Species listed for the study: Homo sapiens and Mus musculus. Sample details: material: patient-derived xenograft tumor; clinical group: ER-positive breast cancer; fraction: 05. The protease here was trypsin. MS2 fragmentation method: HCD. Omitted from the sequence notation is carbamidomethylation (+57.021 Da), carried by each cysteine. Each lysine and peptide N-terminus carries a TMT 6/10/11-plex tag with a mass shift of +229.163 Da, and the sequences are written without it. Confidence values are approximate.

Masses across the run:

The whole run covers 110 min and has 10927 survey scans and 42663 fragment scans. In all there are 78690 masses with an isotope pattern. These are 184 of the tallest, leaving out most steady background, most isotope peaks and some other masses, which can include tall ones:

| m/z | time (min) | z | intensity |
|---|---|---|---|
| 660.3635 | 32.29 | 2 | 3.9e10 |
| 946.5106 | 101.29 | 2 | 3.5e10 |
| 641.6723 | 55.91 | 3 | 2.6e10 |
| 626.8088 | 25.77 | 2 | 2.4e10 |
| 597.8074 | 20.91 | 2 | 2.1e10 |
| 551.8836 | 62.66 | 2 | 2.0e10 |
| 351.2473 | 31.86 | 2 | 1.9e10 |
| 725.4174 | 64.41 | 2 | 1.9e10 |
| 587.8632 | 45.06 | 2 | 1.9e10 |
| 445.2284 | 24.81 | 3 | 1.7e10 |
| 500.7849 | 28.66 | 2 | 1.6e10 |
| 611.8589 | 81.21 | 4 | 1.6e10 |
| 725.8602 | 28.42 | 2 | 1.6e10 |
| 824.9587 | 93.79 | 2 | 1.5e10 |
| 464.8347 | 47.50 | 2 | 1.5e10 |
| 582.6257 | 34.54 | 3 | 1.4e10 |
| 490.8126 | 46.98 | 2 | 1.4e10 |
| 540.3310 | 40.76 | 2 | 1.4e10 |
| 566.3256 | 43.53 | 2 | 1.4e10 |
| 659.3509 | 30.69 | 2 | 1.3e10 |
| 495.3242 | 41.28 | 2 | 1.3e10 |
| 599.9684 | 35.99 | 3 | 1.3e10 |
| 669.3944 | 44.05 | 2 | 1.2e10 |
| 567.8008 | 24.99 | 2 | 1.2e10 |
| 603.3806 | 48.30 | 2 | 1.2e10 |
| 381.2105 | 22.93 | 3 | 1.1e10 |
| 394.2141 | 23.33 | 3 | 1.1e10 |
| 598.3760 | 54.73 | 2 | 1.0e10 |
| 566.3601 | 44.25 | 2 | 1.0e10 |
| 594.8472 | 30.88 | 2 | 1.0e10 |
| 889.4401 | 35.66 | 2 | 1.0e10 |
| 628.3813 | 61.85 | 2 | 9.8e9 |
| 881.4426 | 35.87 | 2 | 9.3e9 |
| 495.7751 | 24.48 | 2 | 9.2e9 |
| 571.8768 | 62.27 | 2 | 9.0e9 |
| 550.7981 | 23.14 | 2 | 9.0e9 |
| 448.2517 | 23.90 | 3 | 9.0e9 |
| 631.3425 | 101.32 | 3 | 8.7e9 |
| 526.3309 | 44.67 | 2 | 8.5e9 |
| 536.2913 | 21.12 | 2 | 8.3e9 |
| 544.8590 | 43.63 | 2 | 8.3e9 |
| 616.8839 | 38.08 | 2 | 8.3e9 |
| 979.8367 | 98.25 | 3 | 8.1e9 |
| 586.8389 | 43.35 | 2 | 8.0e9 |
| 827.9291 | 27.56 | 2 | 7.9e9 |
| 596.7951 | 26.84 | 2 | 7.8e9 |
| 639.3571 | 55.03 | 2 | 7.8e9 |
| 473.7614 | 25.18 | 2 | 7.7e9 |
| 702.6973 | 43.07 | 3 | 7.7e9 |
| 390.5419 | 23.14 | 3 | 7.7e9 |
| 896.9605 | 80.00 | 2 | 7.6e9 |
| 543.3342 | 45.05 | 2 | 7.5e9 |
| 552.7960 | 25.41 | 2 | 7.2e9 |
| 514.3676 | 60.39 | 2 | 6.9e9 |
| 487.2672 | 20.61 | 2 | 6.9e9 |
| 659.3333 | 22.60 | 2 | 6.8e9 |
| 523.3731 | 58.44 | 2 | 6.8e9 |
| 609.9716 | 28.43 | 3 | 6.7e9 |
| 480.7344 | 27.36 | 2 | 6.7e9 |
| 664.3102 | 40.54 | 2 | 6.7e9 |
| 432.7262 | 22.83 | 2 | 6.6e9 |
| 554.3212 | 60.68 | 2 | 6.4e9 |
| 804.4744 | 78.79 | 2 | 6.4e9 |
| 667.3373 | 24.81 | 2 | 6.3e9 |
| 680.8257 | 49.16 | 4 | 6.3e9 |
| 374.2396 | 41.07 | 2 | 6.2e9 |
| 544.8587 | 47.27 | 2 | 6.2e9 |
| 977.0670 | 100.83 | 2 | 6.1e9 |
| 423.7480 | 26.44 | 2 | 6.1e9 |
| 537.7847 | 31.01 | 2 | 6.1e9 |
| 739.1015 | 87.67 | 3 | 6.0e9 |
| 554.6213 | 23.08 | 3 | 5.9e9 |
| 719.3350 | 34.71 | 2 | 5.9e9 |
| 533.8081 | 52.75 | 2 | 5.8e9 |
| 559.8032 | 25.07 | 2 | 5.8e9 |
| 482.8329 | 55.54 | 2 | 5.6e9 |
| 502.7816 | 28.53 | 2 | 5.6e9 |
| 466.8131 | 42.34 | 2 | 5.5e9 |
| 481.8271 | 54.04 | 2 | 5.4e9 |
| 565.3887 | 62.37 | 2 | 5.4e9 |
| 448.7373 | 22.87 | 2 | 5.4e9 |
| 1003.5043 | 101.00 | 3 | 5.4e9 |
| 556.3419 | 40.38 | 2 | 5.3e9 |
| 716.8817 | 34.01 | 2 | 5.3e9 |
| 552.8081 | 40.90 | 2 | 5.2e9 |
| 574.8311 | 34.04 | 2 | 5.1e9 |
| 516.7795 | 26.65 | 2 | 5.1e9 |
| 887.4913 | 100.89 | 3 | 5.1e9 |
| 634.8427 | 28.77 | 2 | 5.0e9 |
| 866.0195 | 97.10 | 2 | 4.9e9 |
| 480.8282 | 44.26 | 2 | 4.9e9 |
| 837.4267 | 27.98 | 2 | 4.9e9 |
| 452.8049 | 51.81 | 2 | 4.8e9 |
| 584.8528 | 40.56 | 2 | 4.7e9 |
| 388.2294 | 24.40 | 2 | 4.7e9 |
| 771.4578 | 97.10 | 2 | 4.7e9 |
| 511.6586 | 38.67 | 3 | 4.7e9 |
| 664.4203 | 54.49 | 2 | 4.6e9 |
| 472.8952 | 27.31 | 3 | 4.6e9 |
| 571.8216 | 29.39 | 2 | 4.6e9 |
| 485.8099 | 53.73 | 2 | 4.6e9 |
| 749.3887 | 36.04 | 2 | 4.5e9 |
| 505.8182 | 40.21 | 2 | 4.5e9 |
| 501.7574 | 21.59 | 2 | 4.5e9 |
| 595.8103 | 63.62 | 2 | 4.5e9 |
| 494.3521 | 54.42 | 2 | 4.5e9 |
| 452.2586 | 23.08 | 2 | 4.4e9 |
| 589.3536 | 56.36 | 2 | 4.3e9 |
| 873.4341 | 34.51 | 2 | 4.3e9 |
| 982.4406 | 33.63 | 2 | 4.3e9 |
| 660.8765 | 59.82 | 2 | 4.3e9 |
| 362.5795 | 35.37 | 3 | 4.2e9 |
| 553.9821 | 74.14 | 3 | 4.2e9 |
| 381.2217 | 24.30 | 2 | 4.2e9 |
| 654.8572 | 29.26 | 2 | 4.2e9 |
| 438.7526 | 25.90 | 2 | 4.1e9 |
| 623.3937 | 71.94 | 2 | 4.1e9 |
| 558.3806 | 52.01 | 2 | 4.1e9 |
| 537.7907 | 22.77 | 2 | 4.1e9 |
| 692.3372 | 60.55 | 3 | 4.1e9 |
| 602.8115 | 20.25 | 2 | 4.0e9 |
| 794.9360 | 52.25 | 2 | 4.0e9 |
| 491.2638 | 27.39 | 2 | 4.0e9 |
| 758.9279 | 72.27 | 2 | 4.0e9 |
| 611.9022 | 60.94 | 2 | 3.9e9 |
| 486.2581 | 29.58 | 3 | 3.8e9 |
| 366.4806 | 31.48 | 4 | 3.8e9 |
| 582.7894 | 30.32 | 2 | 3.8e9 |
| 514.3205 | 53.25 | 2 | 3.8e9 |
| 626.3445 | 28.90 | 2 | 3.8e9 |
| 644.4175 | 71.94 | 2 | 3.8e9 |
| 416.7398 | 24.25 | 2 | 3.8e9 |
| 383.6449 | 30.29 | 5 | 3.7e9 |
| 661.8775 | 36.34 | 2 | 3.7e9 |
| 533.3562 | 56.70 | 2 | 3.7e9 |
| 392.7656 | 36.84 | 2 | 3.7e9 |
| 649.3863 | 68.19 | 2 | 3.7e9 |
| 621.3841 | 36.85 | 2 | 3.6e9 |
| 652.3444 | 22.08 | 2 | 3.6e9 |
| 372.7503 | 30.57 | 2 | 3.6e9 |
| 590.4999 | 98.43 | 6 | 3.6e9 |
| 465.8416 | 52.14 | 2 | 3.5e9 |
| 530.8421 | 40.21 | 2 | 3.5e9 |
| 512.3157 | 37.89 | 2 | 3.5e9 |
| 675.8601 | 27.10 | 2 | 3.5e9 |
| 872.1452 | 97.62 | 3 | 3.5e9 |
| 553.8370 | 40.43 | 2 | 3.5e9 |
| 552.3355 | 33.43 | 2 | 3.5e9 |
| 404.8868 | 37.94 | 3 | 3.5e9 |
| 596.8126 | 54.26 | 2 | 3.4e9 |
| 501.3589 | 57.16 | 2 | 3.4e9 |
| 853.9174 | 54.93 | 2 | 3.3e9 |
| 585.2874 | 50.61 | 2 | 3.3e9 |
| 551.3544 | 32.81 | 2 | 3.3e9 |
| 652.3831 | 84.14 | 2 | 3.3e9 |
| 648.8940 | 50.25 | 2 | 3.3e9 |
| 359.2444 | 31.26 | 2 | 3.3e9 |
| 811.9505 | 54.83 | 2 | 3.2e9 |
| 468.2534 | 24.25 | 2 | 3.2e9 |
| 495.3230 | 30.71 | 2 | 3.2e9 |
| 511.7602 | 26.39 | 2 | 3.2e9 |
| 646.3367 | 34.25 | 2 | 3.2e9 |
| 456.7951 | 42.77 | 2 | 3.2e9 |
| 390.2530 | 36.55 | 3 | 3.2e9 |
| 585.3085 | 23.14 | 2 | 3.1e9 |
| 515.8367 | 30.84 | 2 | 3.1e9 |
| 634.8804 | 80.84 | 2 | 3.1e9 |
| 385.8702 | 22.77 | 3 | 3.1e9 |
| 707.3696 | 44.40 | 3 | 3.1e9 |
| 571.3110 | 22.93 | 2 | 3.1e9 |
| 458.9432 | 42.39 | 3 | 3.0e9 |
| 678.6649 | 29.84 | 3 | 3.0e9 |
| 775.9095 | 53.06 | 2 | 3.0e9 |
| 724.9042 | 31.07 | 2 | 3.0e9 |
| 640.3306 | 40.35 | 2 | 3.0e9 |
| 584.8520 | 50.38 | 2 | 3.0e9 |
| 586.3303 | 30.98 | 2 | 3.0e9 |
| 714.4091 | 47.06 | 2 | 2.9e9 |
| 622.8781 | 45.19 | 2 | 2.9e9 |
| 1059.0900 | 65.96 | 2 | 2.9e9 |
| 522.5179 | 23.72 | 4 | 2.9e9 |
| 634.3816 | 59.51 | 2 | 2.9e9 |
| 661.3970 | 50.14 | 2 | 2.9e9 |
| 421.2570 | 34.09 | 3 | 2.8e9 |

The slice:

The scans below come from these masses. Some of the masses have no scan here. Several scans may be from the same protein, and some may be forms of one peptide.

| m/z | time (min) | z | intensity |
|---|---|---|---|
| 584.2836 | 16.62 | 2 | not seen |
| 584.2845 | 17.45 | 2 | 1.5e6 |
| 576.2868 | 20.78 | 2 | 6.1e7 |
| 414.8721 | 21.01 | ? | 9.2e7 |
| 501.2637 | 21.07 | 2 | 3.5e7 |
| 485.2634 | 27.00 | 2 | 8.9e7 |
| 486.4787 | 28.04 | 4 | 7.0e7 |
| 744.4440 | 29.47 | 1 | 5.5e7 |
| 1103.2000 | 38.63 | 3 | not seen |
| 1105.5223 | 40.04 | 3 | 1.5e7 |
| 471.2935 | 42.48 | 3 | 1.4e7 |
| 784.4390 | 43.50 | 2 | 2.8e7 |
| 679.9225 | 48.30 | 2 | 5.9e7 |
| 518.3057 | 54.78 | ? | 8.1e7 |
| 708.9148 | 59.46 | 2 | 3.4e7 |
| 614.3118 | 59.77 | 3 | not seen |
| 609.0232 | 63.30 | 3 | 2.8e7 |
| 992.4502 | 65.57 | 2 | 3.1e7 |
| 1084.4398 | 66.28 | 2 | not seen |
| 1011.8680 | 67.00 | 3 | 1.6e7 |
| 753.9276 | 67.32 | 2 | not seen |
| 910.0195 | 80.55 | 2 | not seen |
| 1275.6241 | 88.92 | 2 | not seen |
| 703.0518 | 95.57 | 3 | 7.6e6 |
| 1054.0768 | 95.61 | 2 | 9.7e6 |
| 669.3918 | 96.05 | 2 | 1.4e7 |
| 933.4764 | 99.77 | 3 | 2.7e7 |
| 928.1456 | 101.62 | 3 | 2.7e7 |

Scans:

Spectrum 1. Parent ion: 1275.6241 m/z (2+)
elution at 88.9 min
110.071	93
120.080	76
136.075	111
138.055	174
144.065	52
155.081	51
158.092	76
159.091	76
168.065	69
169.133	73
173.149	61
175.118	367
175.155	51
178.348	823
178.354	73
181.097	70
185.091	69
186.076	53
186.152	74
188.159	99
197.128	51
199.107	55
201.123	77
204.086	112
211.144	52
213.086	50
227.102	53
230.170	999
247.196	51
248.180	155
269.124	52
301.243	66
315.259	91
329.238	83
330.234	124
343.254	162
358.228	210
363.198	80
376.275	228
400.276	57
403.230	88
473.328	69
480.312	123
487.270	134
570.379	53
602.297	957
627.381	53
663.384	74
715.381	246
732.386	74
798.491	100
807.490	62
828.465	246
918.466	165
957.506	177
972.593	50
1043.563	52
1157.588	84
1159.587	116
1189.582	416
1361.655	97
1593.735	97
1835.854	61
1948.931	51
Top candidate: QEDILESTTDAAEWSLEVER 99%
Peaks accounted for: 175.12 is y1; 403.23 is y3; 732.39 is y6; 918.47 is y7; 1189.58 is y10; 1593.74 is y14; 1835.85 is y16; 1948.93 is y17; 358.23 is b1; 487.27 is b2; 602.30 is b3; 715.38 is b4; 828.47 is b5; 957.51 is b6; 1361.66 is b10; 158.09 is y1-NH3; 330.23 is a1; 201.12 is int(SL); 159.09 is imm W; 230.17 is cleaved tag

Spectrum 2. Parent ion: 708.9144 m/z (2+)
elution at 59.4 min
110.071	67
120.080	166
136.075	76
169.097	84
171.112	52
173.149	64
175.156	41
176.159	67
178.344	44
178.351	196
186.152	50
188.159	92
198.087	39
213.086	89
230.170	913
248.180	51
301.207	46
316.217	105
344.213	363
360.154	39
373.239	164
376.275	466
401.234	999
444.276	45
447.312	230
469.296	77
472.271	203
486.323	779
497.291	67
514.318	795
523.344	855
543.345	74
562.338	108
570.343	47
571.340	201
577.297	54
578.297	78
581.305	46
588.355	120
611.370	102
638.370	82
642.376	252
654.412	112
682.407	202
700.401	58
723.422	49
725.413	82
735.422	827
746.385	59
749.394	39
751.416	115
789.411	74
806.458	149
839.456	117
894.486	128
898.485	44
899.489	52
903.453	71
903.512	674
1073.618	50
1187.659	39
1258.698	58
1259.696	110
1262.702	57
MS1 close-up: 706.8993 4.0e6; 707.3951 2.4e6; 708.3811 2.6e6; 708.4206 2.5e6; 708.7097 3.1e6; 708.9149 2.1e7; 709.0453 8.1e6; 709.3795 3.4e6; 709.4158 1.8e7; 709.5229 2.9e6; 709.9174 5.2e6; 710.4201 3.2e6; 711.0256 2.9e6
Top candidate: NGLPAPDFK 99%
Peaks accounted for: 376.28 is y1; 523.34 is y2; 638.37 is y3; 735.42 is y4; 806.46 is y5; 903.51 is y6; 1073.62 is y8; 344.21 is b1; 401.23 is b2; 514.32 is b3; 611.37 is b4; 682.41 is b5; 894.49 is b7; 497.29 is b3-NH3; 316.22 is a1; 373.24 is a2; 486.32 is a3; 654.41 is a5; 700.40 is parent-NH3++; 169.10 is int(PA); 171.11 is int(GL); 213.09 is int(PD); 360.15 is int(PDF); 120.08 is imm F; 230.17 is cleaved tag

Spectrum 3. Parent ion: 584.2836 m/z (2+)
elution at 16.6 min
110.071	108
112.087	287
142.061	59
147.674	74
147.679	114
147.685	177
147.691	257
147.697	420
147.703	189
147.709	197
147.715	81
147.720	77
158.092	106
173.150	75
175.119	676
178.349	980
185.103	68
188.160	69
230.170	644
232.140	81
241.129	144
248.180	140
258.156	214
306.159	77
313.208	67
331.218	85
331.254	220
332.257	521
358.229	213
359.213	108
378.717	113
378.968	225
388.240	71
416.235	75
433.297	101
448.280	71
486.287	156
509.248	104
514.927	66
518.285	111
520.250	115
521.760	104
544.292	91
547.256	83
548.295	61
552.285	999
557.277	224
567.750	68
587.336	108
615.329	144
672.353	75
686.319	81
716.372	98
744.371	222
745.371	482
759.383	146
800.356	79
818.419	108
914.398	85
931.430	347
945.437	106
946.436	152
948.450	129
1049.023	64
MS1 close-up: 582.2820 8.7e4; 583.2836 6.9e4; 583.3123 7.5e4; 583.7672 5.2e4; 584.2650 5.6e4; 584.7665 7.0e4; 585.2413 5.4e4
Top candidate: EGQQSSM(+15.99)R 90%
Peaks accounted for: 175.12 is y1; 359.21 is b1; 416.24 is b2; 544.29 is b3; 672.35 is b4; 759.38 is b5; 158.09 is y1-NH3; 258.16 is y2-CH4SO; 331.22 is a1; 388.24 is a2; 552.29 is parent-CH4SO++; 112.09 is imm R-NH3; 230.17 is cleaved tag

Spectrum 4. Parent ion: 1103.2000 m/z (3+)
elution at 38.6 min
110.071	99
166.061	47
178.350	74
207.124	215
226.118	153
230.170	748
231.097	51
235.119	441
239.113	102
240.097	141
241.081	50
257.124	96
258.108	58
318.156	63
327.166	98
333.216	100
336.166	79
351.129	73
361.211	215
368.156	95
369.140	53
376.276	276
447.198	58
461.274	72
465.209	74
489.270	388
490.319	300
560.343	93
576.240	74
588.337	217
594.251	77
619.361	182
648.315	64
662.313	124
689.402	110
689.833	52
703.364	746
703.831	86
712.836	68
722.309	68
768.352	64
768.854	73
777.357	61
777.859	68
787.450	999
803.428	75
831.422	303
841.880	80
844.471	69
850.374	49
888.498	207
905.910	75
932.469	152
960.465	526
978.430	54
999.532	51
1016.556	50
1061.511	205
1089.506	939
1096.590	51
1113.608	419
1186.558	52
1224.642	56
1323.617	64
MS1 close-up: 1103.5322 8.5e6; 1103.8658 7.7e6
Top candidate: MQVDQEEPHTEEQQQQPQTPAENK 99%
Peaks accounted for: 376.28 is y1; 490.32 is y2; 619.36 is y3; 787.45 is y5; 888.50 is y6; 1016.56 is y7; 1113.61 is y8; 1061.51 is y16++; 361.21 is b1; 489.27 is b2; 588.34 is b3; 703.36 is b4; 831.42 is b5; 960.47 is b6; 1089.51 is b7; 1186.56 is b8; 1323.62 is b9; 662.31 is b9++; 712.84 is b10++; 777.36 is b11++; 841.88 is b12++; 905.91 is b13++; 999.53 is y7-NH3; 1096.59 is y8-NH3; 1224.64 is y9-NH3; 703.83 is b10-H2O++; 768.35 is b11-H2O++; 333.22 is a1; 461.27 is a2; 560.34 is a3; 803.43 is a5; 932.47 is a6; 207.12 is int(PH-CO); 226.12 is int(QP); 231.10 is int(TE); 235.12 is int(PH); 239.11 is int(HT); 240.10 is int(QE-H2O); 257.12 is int(QQ); 258.11 is int(QE); 318.16 is int(PHT-H2O); 327.17 is int(PQT); 336.17 is int(PHT); 368.16 is int(HTE); 465.21 is int(EPHT); 594.25 is int(PHTEE); 722.31 is int(PHTEEQ); 110.07 is imm H; 230.17 is cleaved tag; 768.85 is b11-H2O++ iso1; 777.86 is b11++ iso1

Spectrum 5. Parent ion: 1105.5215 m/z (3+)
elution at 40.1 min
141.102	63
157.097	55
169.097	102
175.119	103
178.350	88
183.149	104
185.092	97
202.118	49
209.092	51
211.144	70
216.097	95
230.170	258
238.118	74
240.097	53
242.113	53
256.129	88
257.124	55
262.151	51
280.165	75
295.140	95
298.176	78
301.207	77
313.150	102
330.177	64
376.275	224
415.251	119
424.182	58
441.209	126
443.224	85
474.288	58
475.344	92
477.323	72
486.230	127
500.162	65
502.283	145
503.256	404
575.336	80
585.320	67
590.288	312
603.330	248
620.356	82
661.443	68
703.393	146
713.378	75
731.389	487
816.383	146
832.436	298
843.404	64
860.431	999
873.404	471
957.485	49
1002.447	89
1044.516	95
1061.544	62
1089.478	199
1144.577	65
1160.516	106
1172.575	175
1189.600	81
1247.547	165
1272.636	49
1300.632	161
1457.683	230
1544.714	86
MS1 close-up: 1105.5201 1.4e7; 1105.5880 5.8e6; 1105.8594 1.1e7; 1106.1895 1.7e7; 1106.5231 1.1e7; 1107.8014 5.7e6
Top candidate: ANSTQEPSQQPASSGASPLSASEGPESPGSSR 99%
Peaks accounted for: 175.12 is y1; 262.15 is y2; 503.26 is y5; 590.29 is y6; 816.38 is y8; 873.40 is y9; 1002.45 is y10; 1089.48 is y11; 1160.52 is y12; 1247.55 is y13; 1457.68 is y15; 1544.71 is y16; 301.21 is b1; 415.25 is b2; 502.28 is b3; 603.33 is b4; 731.39 is b5; 860.43 is b6; 957.49 is b7; 1044.52 is b8; 1172.58 is b9; 1300.63 is b10; 486.23 is y5-NH3; 585.32 is b4-H2O; 713.38 is b5-H2O; 843.40 is b6-NH3; 474.29 is a3; 575.34 is a4; 703.39 is a5; 832.44 is a6; 1144.58 is a9; 1272.64 is a10; 141.10 is int(PA-CO); 157.10 is int(PS-CO); 169.10 is int(PA); 183.15 is int(PL-CO); 185.09 is int(PS); 211.14 is int(PL); 216.10 is int(SQ); 238.12 is int(PAS-H2O); 242.11 is int(SPG); 256.13 is int(PAS); 257.12 is int(QQ); 280.17 is int(SPL-H2O); 295.14 is int(PSQ-H2O); 298.18 is int(SPL); 313.15 is int(PSQ); 441.21 is int(PSQQ); 230.17 is cleaved tag

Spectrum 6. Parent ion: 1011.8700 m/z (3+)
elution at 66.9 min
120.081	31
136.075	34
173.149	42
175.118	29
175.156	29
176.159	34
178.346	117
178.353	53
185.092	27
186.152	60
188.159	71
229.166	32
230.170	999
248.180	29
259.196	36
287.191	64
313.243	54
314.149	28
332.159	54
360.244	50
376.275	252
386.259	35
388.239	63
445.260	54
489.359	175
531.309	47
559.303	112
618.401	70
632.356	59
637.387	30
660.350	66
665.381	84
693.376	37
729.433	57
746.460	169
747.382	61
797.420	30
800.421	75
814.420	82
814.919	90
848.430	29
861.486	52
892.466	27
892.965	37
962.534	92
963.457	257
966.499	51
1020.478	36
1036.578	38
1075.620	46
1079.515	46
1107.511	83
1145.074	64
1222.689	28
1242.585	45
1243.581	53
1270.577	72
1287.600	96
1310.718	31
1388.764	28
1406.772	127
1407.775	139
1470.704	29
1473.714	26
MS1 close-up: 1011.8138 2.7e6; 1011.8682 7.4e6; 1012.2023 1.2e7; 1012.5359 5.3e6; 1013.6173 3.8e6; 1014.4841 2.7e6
Top candidate: GTGNTSTDGSYKPSFLTDQELK 99%
Peaks accounted for: 376.28 is y1; 489.36 is y2; 618.40 is y3; 746.46 is y4; 861.49 is y5; 962.53 is y6; 1075.62 is y7; 1222.69 is y8; 1406.77 is y10; 287.19 is b1; 388.24 is b2; 445.26 is b3; 559.30 is b4; 660.35 is b5; 747.38 is b6; 848.43 is b7; 963.46 is b8; 1020.48 is b9; 1107.51 is b10; 1270.58 is b11; 814.42 is b12++; 729.43 is y4-NH3; 1388.76 is y10-H2O; 259.20 is a1; 360.24 is a2; 531.31 is a4; 632.36 is a5; 1079.52 is a10; 1242.59 is a11; 185.09 is int(PS); 314.15 is int(PSF-H2O); 332.16 is int(PSF); 665.38 is int(GSYK); 120.08 is imm F; 136.08 is imm Y; 230.17 is cleaved tag; 814.92 is b12++ iso1; 1243.58 is a11 iso1; 1407.78 is y10 iso1

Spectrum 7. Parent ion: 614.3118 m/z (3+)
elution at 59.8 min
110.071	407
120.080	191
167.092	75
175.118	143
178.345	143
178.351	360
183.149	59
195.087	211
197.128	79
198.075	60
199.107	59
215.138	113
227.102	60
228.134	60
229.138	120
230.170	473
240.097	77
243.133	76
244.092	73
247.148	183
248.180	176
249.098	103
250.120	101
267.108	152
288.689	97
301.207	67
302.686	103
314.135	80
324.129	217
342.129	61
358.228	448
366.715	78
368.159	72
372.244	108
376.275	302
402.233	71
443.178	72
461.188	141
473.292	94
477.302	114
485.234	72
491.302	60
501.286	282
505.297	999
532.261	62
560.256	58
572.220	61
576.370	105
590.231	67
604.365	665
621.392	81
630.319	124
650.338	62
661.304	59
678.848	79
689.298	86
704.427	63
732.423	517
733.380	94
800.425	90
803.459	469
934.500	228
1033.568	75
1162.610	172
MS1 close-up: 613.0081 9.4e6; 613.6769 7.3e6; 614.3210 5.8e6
Top candidate: QFVQAMVEHGHELS 99%
Peaks accounted for: 485.23 is y4; 358.23 is b1; 505.30 is b2; 604.37 is b3; 732.42 is b4; 803.46 is b5; 934.50 is b6; 1033.57 is b7; 1162.61 is b8; 650.34 is b9++; 678.85 is b10++; 661.30 is y6-H2O; 477.30 is a2; 576.37 is a3; 704.43 is a4; 167.09 is int(HG-CO); 195.09 is int(HG); 215.14 is int(EL-CO); 228.13 is int(VQ); 243.13 is int(EL); 249.10 is int(EH-H2O); 267.11 is int(EH); 324.13 is int(EHG); 461.19 is int(EHGH); 110.07 is imm H; 120.08 is imm F; 230.17 is cleaved tag

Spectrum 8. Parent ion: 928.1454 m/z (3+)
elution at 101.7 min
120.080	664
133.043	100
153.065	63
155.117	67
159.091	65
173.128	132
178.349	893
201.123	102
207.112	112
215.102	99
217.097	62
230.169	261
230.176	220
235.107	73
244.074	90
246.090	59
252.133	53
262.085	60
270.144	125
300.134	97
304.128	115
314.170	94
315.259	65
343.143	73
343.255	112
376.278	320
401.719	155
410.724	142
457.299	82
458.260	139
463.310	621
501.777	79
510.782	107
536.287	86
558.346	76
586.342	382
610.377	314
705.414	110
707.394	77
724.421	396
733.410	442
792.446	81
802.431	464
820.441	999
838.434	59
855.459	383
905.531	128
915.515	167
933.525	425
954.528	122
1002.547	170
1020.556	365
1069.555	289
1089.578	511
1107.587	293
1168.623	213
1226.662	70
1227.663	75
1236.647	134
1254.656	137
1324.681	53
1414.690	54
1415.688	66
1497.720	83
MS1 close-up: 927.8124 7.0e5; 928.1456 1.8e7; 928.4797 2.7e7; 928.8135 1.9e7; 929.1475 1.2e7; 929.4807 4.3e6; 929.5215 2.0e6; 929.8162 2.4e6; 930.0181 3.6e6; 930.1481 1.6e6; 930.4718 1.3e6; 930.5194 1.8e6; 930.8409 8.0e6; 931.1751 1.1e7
Top candidate: INEFSISSFCTVVDVMNFSK 99%
Peaks accounted for: 376.28 is y1; 463.31 is y2; 610.38 is y3; 724.42 is y4; 855.46 is y5; 954.53 is y6; 1069.56 is y7; 1168.62 is y8; 838.43 is y12++; 343.26 is b1; 457.30 is b2; 586.34 is b3; 733.41 is b4; 820.44 is b5; 933.53 is b6; 1020.56 is b7; 1107.59 is b8; 1254.66 is b9; 1414.69 is b10; 707.39 is y4-NH3; 802.43 is b5-H2O; 915.52 is b6-H2O; 1002.55 is b7-H2O; 1089.58 is b8-H2O; 1236.65 is b9-H2O; 1497.72 is b11-H2O; 315.26 is a1; 558.35 is a3; 705.41 is a4; 792.45 is a5; 905.53 is a6; 1226.66 is a9; 173.13 is int(SI-CO); 201.12 is int(SI); 207.11 is int(FS-CO); 215.10 is int(VD); 217.10 is int(FS-H2O); 235.11 is int(FS); 244.07 is int(CT-H2O); 246.09 is int(MN); 262.09 is int(CT); 314.17 is int(VVD); 120.08 is imm F; 133.04 is imm C(cam); 230.17 is cleaved tag; 1227.66 is a9 iso1; 1415.69 is b10 iso1

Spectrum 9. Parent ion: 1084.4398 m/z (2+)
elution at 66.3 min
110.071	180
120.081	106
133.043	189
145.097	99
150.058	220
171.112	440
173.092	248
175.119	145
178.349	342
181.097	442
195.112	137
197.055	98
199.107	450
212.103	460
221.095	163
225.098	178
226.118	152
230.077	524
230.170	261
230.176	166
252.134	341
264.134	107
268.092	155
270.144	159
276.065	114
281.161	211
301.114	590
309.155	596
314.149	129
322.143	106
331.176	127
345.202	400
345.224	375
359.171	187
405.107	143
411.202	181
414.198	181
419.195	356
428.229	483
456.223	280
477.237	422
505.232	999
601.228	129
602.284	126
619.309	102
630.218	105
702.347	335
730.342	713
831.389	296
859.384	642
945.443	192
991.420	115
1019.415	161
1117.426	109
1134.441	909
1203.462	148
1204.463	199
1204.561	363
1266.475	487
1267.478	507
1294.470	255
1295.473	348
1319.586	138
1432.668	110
Top candidate: DCPQECDCPPNFPTAM 99%
Peaks accounted for: 150.06 is y1; 221.10 is y2; 322.14 is y3; 419.20 is y4; 345.20 is b1; 505.23 is b2; 602.28 is b3; 730.34 is b4; 859.38 is b5; 1019.42 is b6; 1134.44 is b7; 1294.47 is b8; 1117.43 is b7-NH3; 477.24 is a2; 702.35 is a4; 831.39 is a5; 991.42 is a6; 1266.48 is a8; 252.13 is int(PTA-H2O); 270.14 is int(PTA); 309.16 is int(PPN); 359.17 is int(PNF); 405.11 is int(ECD); 456.22 is int(PPNF); 630.22 is int(PQECD); 120.08 is imm F; 133.04 is imm C(cam); 230.17 is cleaved tag; 1267.48 is a8 iso1; 1295.47 is b8 iso1

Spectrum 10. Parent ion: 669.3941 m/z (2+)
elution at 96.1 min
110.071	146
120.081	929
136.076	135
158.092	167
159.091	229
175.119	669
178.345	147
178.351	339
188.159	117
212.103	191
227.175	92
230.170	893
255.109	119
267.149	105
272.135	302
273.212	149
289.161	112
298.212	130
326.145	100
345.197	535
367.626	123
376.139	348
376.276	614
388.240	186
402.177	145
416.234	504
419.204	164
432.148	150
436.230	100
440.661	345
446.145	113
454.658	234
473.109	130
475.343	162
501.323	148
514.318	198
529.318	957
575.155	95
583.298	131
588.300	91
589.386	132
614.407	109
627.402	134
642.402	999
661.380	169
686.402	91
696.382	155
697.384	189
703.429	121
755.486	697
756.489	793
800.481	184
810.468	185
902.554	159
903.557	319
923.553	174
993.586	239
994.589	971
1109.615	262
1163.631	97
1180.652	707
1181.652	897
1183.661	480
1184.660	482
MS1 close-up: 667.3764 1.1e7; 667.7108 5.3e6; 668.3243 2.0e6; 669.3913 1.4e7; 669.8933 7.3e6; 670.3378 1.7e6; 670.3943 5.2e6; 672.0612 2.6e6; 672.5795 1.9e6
Top candidate: DALILFFNR 99%
Peaks accounted for: 175.12 is y1; 289.16 is y2; 436.23 is y3; 583.30 is y4; 696.38 is y5; 993.59 is y8; 345.20 is b1; 416.23 is b2; 529.32 is b3; 642.40 is b4; 755.49 is b5; 902.55 is b6; 158.09 is y1-NH3; 272.14 is y2-NH3; 419.20 is y3-NH3; 388.24 is a2; 501.32 is a3; 614.41 is a4; 298.21 is int(ALI); 120.08 is imm F; 230.17 is cleaved tag

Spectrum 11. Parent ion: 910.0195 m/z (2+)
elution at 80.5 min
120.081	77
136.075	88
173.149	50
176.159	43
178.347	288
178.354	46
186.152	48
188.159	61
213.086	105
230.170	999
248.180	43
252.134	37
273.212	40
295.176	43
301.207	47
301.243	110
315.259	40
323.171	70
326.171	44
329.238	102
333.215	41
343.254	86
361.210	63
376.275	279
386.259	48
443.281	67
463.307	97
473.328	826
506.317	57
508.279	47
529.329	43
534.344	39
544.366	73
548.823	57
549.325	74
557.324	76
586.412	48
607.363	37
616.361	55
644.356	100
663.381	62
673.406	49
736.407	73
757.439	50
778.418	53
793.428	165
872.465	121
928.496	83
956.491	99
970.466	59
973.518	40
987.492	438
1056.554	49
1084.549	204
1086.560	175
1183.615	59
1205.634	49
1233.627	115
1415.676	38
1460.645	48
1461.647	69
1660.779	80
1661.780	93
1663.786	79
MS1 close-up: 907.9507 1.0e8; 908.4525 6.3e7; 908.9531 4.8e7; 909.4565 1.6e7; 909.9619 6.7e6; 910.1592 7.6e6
Top candidate: VNNSIDDVFLPK 99%
Peaks accounted for: 376.28 is y1; 473.33 is y2; 586.41 is y3; 329.24 is b1; 443.28 is b2; 557.32 is b3; 644.36 is b4; 757.44 is b5; 872.47 is b6; 987.49 is b7; 1086.56 is b8; 1233.63 is b9; 970.47 is b7-NH3; 301.24 is a1; 529.33 is a3; 616.36 is a4; 1205.63 is a9; 120.08 is imm F; 230.17 is cleaved tag

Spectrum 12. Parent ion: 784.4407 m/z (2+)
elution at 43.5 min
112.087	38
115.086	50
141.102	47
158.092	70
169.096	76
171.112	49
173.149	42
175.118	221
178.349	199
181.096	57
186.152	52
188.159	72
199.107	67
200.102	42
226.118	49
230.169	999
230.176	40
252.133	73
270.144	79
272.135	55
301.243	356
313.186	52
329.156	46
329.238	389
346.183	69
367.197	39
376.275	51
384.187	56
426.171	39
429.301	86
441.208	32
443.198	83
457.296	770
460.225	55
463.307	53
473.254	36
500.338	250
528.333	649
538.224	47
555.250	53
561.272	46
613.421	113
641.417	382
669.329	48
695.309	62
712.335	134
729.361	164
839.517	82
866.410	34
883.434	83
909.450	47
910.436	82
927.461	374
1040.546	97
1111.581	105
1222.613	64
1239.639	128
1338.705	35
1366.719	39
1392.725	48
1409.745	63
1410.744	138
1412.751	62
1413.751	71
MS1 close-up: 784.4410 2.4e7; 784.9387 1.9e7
Top candidate: VQALPTPATNGNR 99%
Peaks accounted for: 175.12 is y1; 346.18 is y3; 460.23 is y4; 561.27 is y5; 729.36 is y7; 927.46 is y9; 1040.55 is y10; 1111.58 is y11; 1239.64 is y12; 329.24 is b1; 457.30 is b2; 528.33 is b3; 641.42 is b4; 839.52 is b6; 158.09 is y1-NH3; 272.14 is y2-NH3; 329.16 is y3-NH3; 443.20 is y4-NH3; 712.34 is y7-NH3; 909.45 is y9-H2O; 910.44 is y9-NH3; 1222.61 is y12-NH3; 301.24 is a1; 429.30 is a2; 500.34 is a3; 613.42 is a4; 141.10 is int(PA-CO); 169.10 is int(PA); 171.11 is int(PT-CO); 181.10 is int(PT-H2O); 199.11 is int(PT); 200.10 is int(QA); 252.13 is int(TPA-H2O); 270.14 is int(TPA); 313.19 is int(QAL); 367.20 is int(PTPA); 384.19 is int(PATN); 441.21 is int(PATNG); 555.25 is int(PATNGN); 112.09 is imm R-NH3; 230.17 is cleaved tag

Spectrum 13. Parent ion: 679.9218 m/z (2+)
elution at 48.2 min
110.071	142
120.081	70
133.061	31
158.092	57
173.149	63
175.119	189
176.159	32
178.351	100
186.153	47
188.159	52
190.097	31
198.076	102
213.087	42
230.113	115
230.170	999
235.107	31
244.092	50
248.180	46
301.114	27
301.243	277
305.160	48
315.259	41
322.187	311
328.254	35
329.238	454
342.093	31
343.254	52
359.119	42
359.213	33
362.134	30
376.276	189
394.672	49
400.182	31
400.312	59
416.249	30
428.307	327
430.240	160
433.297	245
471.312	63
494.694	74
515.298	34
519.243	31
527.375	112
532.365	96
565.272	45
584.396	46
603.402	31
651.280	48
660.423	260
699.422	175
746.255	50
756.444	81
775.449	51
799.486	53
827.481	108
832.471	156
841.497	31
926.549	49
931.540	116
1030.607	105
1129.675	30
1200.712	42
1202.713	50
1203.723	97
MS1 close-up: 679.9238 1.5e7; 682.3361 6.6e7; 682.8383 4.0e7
Top candidate: LQLENKR 45%; IQIQEAAK 20%
The evidence is split between these peptides.
Peaks accounted for (best match): 175.12 is y1; 343.25 is b1; 471.31 is b2; 584.40 is b3; 827.48 is b5; 158.09 is y1-NH3; 315.26 is a1; 799.49 is a5; 230.17 is cleaved tag

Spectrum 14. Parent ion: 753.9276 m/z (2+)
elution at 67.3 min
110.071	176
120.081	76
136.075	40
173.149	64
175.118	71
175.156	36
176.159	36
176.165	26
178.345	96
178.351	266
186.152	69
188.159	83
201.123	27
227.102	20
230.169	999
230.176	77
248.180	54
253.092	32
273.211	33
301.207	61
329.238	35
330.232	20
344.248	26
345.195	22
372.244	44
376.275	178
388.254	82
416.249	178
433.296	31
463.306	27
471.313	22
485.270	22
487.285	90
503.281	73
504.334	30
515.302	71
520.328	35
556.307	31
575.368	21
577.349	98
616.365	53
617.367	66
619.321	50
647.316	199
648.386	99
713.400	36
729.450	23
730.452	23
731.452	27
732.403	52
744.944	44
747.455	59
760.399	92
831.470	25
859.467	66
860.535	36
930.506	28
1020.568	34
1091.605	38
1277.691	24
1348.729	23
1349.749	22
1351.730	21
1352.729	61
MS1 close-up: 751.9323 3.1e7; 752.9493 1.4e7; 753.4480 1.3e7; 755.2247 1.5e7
Top candidate: WACLVAGGSK 99%
Peaks accounted for: 376.28 is y1; 463.31 is y2; 520.33 is y3; 577.35 is y4; 648.39 is y5; 747.46 is y6; 860.54 is y7; 1020.57 is y8; 1091.61 is y9; 416.25 is b1; 487.29 is b2; 647.32 is b3; 760.40 is b4; 859.47 is b5; 930.51 is b6; 729.45 is y6-H2O; 388.25 is a1; 619.32 is a3; 732.40 is a4; 831.47 is a5; 230.17 is cleaved tag

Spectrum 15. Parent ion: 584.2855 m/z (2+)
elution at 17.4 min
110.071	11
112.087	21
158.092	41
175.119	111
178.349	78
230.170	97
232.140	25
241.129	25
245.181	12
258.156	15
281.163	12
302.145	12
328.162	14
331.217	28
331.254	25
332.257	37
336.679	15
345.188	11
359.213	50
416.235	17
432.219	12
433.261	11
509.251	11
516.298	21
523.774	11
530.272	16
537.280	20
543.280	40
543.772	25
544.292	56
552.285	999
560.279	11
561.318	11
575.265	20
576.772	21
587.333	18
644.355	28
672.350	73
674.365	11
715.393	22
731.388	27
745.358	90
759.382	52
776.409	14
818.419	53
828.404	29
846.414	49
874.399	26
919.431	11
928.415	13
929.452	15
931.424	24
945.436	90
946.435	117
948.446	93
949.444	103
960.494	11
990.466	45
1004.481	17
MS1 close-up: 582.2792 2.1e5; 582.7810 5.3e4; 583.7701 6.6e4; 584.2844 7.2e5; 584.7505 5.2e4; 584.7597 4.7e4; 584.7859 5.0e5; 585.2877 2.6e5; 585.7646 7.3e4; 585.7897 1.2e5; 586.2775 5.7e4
Same precursor as scan 3. Shared peaks include that scan's b1, b2, b3, b4, b5 and y1.
Top candidate: EGQQSSM(+15.99)R 99%
Peaks accounted for: 175.12 is y1; 359.21 is b1; 416.24 is b2; 544.29 is b3; 672.35 is b4; 759.38 is b5; 846.41 is b6; 158.09 is y1-NH3; 258.16 is y2-CH4SO; 345.19 is y3-CH4SO; 432.22 is y4-CH4SO; 560.28 is y5-CH4SO; 745.36 is y7-CH4SO; 828.40 is b6-H2O; 929.45 is b7-CH4SO; 331.22 is a1; 516.30 is a3; 644.36 is a4; 731.39 is a5; 818.42 is a6; 552.29 is parent-CH4SO++; 112.09 is imm R-NH3; 230.17 is cleaved tag

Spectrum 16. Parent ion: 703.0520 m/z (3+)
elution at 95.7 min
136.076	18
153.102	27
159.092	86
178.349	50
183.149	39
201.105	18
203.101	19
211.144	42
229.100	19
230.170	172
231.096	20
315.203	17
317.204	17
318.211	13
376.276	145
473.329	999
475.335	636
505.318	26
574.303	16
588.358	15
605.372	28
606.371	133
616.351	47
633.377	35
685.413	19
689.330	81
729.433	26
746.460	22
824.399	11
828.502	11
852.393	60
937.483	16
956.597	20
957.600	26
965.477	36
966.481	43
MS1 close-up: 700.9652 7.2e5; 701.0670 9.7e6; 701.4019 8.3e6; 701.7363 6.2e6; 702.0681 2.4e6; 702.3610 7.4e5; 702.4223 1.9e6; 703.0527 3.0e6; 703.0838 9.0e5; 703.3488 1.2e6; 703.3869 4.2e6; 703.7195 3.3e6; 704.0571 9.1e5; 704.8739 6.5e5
Top candidate: GTADDYLWPLIQEK 99%
Peaks accounted for: 376.28 is y1; 505.32 is y2; 633.38 is y3; 746.46 is y4; 956.60 is y6; 574.30 is b4; 689.33 is b5; 852.39 is b6; 965.48 is b7; 616.35 is y3-NH3; 729.43 is y4-NH3; 824.40 is a6; 937.48 is a7; 136.08 is imm Y; 159.09 is imm W; 230.17 is cleaved tag; 966.48 is b7 iso1

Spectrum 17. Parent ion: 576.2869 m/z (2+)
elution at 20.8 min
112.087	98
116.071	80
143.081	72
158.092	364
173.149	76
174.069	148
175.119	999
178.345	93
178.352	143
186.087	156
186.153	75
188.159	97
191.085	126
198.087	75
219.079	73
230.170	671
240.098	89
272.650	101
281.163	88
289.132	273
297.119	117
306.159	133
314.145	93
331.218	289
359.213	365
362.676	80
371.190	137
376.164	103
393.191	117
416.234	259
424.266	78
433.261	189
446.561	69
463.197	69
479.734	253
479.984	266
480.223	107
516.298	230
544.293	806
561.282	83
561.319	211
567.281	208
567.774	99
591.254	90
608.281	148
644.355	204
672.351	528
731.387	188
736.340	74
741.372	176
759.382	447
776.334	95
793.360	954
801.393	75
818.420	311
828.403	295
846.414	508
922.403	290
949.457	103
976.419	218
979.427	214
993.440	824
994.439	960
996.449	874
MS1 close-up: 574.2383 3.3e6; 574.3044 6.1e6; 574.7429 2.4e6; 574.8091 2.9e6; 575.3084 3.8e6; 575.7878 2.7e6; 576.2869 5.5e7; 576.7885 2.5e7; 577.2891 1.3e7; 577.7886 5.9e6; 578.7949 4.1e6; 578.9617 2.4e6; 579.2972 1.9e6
Compared with scan 3, the neutral mass is about 15.99 Da lighter. Recurring here: scan 3's b1, b2, b3, b4, b5 and y1.
Top candidate: EGQQSSMR 99%
Peaks accounted for: 175.12 is y1; 306.16 is y2; 393.19 is y3; 480.22 is y4; 608.28 is y5; 736.34 is y6; 793.36 is y7; 359.21 is b1; 416.23 is b2; 544.29 is b3; 672.35 is b4; 759.38 is b5; 846.41 is b6; 158.09 is y1-NH3; 289.13 is y2-NH3; 376.16 is y3-NH3; 463.20 is y4-NH3; 591.25 is y5-NH3; 776.33 is y7-NH3; 741.37 is b5-H2O; 828.40 is b6-H2O; 331.22 is a1; 516.30 is a3; 644.36 is a4; 731.39 is a5; 818.42 is a6; 567.28 is parent-H2O++; 567.77 is parent-NH3++; 186.09 is int(GQ); 191.09 is int(SM-CO); 219.08 is int(SM); 314.15 is int(GQQ); 112.09 is imm R-NH3; 230.17 is cleaved tag

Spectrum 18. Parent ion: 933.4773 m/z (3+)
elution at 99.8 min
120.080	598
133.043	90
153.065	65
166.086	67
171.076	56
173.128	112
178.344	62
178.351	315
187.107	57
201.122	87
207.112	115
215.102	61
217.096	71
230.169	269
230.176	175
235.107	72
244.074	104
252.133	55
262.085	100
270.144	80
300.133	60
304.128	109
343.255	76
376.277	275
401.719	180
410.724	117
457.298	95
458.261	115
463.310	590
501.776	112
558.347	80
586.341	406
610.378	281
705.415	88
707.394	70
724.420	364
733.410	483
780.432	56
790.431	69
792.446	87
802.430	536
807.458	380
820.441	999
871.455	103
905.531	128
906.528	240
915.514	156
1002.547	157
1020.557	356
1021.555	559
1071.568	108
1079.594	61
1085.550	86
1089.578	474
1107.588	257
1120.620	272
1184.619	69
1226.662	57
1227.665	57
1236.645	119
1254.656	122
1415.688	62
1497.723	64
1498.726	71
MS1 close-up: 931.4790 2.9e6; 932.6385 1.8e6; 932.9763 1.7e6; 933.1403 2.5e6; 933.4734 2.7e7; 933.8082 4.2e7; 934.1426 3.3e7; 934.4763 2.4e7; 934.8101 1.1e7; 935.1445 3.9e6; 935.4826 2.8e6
Compared with scan 8, this peptide measures about 16.00 Da heavier. The peaks in common include that scan's b5, b7, b8, b9, y1, y2, y3 and y4. Moved by the same mass: scan 8's y5 to 871.46, y7 to 1085.55, y8 to 1184.62.
Top candidate: INEFSISSFCTVVDVM(+15.99)NFSK 99%
Peaks accounted for: 376.28 is y1; 463.31 is y2; 610.38 is y3; 724.42 is y4; 871.46 is y5; 1085.55 is y7; 1184.62 is y8; 343.26 is b1; 457.30 is b2; 586.34 is b3; 733.41 is b4; 820.44 is b5; 1020.56 is b7; 1107.59 is b8; 1254.66 is b9; 707.39 is y4-NH3; 807.46 is y5-CH4SO; 906.53 is y6-CH4SO; 1021.56 is y7-CH4SO; 1120.62 is y8-CH4SO; 802.43 is b5-H2O; 915.51 is b6-H2O; 1002.55 is b7-H2O; 1089.58 is b8-H2O; 1236.65 is b9-H2O; 1497.72 is b11-H2O; 558.35 is a3; 705.42 is a4; 792.45 is a5; 1079.59 is a8; 1226.66 is a9; 173.13 is int(SI-CO); 187.11 is int(VD-CO); 201.12 is int(SI); 207.11 is int(FS-CO); 215.10 is int(VD); 217.10 is int(FS-H2O); 235.11 is int(FS); 244.07 is int(CT-H2O); 262.09 is int(CT); 120.08 is imm F; 133.04 is imm C(cam); 230.17 is cleaved tag; 1227.67 is a9 iso1; 1498.73 is b11-H2O iso1

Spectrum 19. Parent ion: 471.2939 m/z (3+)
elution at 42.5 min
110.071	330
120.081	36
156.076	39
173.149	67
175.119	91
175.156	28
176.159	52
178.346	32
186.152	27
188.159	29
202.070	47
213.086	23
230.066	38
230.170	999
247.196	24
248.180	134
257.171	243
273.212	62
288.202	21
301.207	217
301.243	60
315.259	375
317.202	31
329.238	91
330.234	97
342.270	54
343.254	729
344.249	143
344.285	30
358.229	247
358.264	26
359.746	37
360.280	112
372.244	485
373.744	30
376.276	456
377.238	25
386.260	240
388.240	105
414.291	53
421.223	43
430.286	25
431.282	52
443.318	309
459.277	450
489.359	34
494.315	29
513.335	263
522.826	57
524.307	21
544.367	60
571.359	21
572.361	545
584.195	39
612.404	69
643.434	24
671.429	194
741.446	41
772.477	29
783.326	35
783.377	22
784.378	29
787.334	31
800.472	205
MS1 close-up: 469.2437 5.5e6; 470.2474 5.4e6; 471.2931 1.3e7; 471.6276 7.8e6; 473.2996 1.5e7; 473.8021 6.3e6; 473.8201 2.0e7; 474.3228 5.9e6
Top candidate: SAALVEVHK 99%
Peaks accounted for: 376.28 is y1; 513.34 is y2; 257.17 is y2++; 612.40 is y3; 741.45 is y4; 317.20 is b1; 388.24 is b2; 459.28 is b3; 572.36 is b4; 671.43 is b5; 800.47 is b6; 358.26 is y1-H2O; 431.28 is a3; 544.37 is a4; 643.43 is a5; 772.48 is a6; 110.07 is imm H; 230.17 is cleaved tag

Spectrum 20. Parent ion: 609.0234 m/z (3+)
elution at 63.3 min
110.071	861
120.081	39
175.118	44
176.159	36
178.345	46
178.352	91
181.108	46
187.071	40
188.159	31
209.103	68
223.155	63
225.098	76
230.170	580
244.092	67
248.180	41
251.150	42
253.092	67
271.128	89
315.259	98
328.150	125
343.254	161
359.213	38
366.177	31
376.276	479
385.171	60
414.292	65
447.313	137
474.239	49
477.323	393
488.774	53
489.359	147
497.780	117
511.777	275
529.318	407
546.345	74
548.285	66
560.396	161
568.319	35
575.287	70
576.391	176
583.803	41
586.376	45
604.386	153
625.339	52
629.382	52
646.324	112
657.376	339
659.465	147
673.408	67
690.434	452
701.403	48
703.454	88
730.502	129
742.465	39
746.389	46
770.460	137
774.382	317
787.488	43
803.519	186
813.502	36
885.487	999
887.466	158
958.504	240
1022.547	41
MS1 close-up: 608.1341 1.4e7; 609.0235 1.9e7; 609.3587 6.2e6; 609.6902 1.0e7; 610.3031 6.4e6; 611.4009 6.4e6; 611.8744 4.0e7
Top candidate: EDTAQLAHAVLAK 99%
Peaks accounted for: 376.28 is y1; 447.31 is y2; 560.40 is y3; 659.47 is y4; 730.50 is y5; 359.21 is b1; 474.24 is b2; 575.29 is b3; 646.32 is b4; 774.38 is b5; 887.47 is b6; 958.50 is b7; 548.29 is b8++; 583.80 is b9++; 746.39 is a5; 110.07 is imm H; 230.17 is cleaved tag

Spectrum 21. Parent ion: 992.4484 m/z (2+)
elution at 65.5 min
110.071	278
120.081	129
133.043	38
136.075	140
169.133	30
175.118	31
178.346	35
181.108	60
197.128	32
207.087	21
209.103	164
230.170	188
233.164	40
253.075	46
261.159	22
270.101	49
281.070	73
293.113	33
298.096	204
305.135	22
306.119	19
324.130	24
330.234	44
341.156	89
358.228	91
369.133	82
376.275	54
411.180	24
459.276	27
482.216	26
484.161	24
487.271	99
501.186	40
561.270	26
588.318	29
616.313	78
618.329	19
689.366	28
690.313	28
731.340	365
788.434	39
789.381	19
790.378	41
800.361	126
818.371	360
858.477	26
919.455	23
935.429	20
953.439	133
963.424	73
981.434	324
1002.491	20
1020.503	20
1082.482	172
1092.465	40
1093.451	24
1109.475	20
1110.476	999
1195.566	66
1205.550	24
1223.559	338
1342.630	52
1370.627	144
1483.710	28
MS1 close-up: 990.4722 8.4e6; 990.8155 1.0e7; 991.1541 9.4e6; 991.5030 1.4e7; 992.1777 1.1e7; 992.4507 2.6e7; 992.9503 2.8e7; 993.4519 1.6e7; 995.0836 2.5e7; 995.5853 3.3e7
Top candidate: QEEDSYEIFICHAN 99%
Peaks accounted for: 341.16 is y3; 501.19 is y4; 358.23 is b1; 487.27 is b2; 616.31 is b3; 731.34 is b4; 818.37 is b5; 981.43 is b6; 1110.48 is b7; 1223.56 is b8; 1370.63 is b9; 1483.71 is b10; 324.13 is y3-NH3; 484.16 is y4-NH3; 800.36 is b5-H2O; 963.42 is b6-H2O; 1092.47 is b7-H2O; 1093.45 is b7-NH3; 1205.55 is b8-H2O; 330.23 is a1; 459.28 is a2; 588.32 is a3; 790.38 is a5; 953.44 is a6; 1082.48 is a7; 1195.57 is a8; 1342.63 is a9; 181.11 is int(HA-CO); 209.10 is int(HA); 233.16 is int(IF-CO); 261.16 is int(IF); 270.10 is int(CH-CO); 293.11 is int(YE); 298.10 is int(CH); 369.13 is int(CHA); 411.18 is int(ICH); 482.22 is int(ICHA); 110.07 is imm H; 120.08 is imm F; 133.04 is imm C(cam); 136.08 is imm Y; 230.17 is cleaved tag

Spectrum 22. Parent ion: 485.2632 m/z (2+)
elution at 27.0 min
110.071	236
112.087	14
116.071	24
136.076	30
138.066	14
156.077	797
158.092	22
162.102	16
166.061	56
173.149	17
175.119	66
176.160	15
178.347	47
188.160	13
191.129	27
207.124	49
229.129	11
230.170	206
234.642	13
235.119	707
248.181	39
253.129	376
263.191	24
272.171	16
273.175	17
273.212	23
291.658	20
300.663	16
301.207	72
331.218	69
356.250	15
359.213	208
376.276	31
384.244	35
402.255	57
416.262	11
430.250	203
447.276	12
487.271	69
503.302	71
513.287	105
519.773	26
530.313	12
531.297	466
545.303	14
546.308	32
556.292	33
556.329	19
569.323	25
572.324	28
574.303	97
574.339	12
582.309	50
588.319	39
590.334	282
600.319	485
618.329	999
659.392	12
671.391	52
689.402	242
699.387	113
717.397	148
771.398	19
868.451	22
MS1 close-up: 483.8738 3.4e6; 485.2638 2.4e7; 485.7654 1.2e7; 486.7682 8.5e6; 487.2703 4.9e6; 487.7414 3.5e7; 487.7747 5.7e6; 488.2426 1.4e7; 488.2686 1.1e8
Top candidate: EATSVPH 99%
Peaks accounted for: 156.08 is y1; 253.13 is y2; 359.21 is b1; 430.25 is b2; 531.30 is b3; 618.33 is b4; 717.40 is b5; 138.07 is y1-H2O; 235.12 is y2-H2O; 513.29 is b3-H2O; 600.32 is b4-H2O; 699.39 is b5-H2O; 331.22 is a1; 402.26 is a2; 503.30 is a3; 590.33 is a4; 689.40 is a5; 110.07 is imm H; 230.17 is cleaved tag

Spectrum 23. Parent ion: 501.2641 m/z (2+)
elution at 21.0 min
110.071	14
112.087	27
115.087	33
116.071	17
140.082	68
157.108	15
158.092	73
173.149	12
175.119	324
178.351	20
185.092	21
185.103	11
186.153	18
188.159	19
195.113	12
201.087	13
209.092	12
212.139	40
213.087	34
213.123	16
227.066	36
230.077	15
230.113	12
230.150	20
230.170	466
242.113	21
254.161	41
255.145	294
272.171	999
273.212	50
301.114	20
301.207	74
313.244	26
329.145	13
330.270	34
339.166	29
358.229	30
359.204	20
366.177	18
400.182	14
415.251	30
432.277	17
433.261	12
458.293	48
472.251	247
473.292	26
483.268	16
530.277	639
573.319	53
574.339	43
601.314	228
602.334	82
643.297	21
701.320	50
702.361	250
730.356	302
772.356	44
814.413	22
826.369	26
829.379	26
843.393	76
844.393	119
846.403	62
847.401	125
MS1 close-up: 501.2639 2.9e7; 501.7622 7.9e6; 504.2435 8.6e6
Top candidate: AGGDAEPR 99%
Peaks accounted for: 175.12 is y1; 272.17 is y2; 472.25 is y4; 701.32 is y7; 301.21 is b1; 358.23 is b2; 415.25 is b3; 530.28 is b4; 601.31 is b5; 730.36 is b6; 157.11 is y1-H2O; 158.09 is y1-NH3; 254.16 is y2-H2O; 255.15 is y2-NH3; 273.21 is a1; 573.32 is a5; 702.36 is a6; 201.09 is int(AE); 230.08 is int(GGD); 301.11 is int(GGDA); 112.09 is imm R-NH3; 230.17 is cleaved tag

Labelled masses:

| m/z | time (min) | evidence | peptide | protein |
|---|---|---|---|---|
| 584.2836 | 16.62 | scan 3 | EGQQSSM(+15.99)R | ARNT (or a close relative) |
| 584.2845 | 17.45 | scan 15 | EGQQSSM(+15.99)R | ARNT (or a close relative) |
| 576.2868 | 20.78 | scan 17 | EGQQSSMR | ARNT (or a close relative) |
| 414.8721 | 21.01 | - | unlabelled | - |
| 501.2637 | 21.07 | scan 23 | AGGDAEPR | PGAM5 |
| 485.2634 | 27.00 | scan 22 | EATSVPH | TXNRD2 |
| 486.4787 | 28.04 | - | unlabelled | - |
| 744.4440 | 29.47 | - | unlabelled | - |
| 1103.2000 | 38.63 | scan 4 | MQVDQEEPHTEEQQQQPQTPAENK | Hspa4 |
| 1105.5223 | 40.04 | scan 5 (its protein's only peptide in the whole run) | ANSTQEPSQQPASSGASPLSASEGPESPGSSR | Pdlim5 (rests on one peptide) |
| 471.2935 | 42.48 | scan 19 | SAALVEVHK | Hspa4 |
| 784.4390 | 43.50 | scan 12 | VQALPTPATNGNR | KIF21A |
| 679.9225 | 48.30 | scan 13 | LQLENKR (only a guess) | - |
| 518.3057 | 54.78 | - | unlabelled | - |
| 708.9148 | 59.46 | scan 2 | NGLPAPDFK | KIF21A |
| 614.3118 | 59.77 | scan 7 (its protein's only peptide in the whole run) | QFVQAMVEHGHELS | ABHD3 (rests on one peptide) |
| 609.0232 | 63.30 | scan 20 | EDTAQLAHAVLAK | STXBP2 |
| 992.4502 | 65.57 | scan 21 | QEEDSYEIFICHAN | PGAM5 |
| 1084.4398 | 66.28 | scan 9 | DCPQECDCPPNFPTAM | Fmod |
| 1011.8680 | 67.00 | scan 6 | GTGNTSTDGSYKPSFLTDQELK | ARNT |
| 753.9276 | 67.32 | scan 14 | WACLVAGGSK | ADGRE5 |
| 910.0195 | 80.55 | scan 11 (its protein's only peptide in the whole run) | VNNSIDDVFLPK | FAM193A (or a close relative) (rests on one peptide) |
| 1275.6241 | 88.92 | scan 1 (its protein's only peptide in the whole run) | QEDILESTTDAAEWSLEVER | IFT57 (rests on one peptide) |
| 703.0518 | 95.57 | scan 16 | GTADDYLWPLIQEK | SMARCAL1 |
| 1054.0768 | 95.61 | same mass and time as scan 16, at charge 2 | GTADDYLWPLIQEK | SMARCAL1 |
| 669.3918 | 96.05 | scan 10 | DALILFFNR | SMARCAL1 |
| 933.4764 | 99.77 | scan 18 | INEFSISSFCTVVDVM(+15.99)NFSK | Fmod |
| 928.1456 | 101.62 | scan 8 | INEFSISSFCTVVDVMNFSK | Fmod |

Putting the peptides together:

- Scans 2 and 12: 2 peptides of Kinesin-like protein KIF21A (KIF21A, Q7Z4S6). These scans cover residues 135-143 and 889-901 of its 1674 residues.
- Scans 3, 6, 15 and 17: 2 peptides of Aryl hydrocarbon receptor nuclear translocator (ARNT, P27540). These scans cover residues 144-165 and 247-254 of its 789 residues. 1 of the peptides could also come from a close relative.
- Scans 4 and 19: 2 peptides of Heat shock 70 kDa protein 4 (Hspa4, Q61316, Mus musculus). These scans cover residues 494-502 and 522-545 of its 841 residues.
- Scans 8, 9 and 18: 2 peptides of Fibromodulin (Fmod, P50608, Mus musculus). These scans cover residues 75-90 and 325-344 of its 376 residues.
- Scans 10 and 16: 2 peptides of SWI/SNF-related matrix-associated actin-dependent regulator of chromatin subfamily A-like protein 1 (SMARCAL1, Q9NZC9). These scans cover residues 696-704 and 836-849 of its 954 residues.
- Scans 21 and 23: 2 peptides of Serine/threonine-protein phosphatase PGAM5, mitochondrial (PGAM5, Q96HS1). These scans cover residues 33-40 and 219-232 of its 289 residues.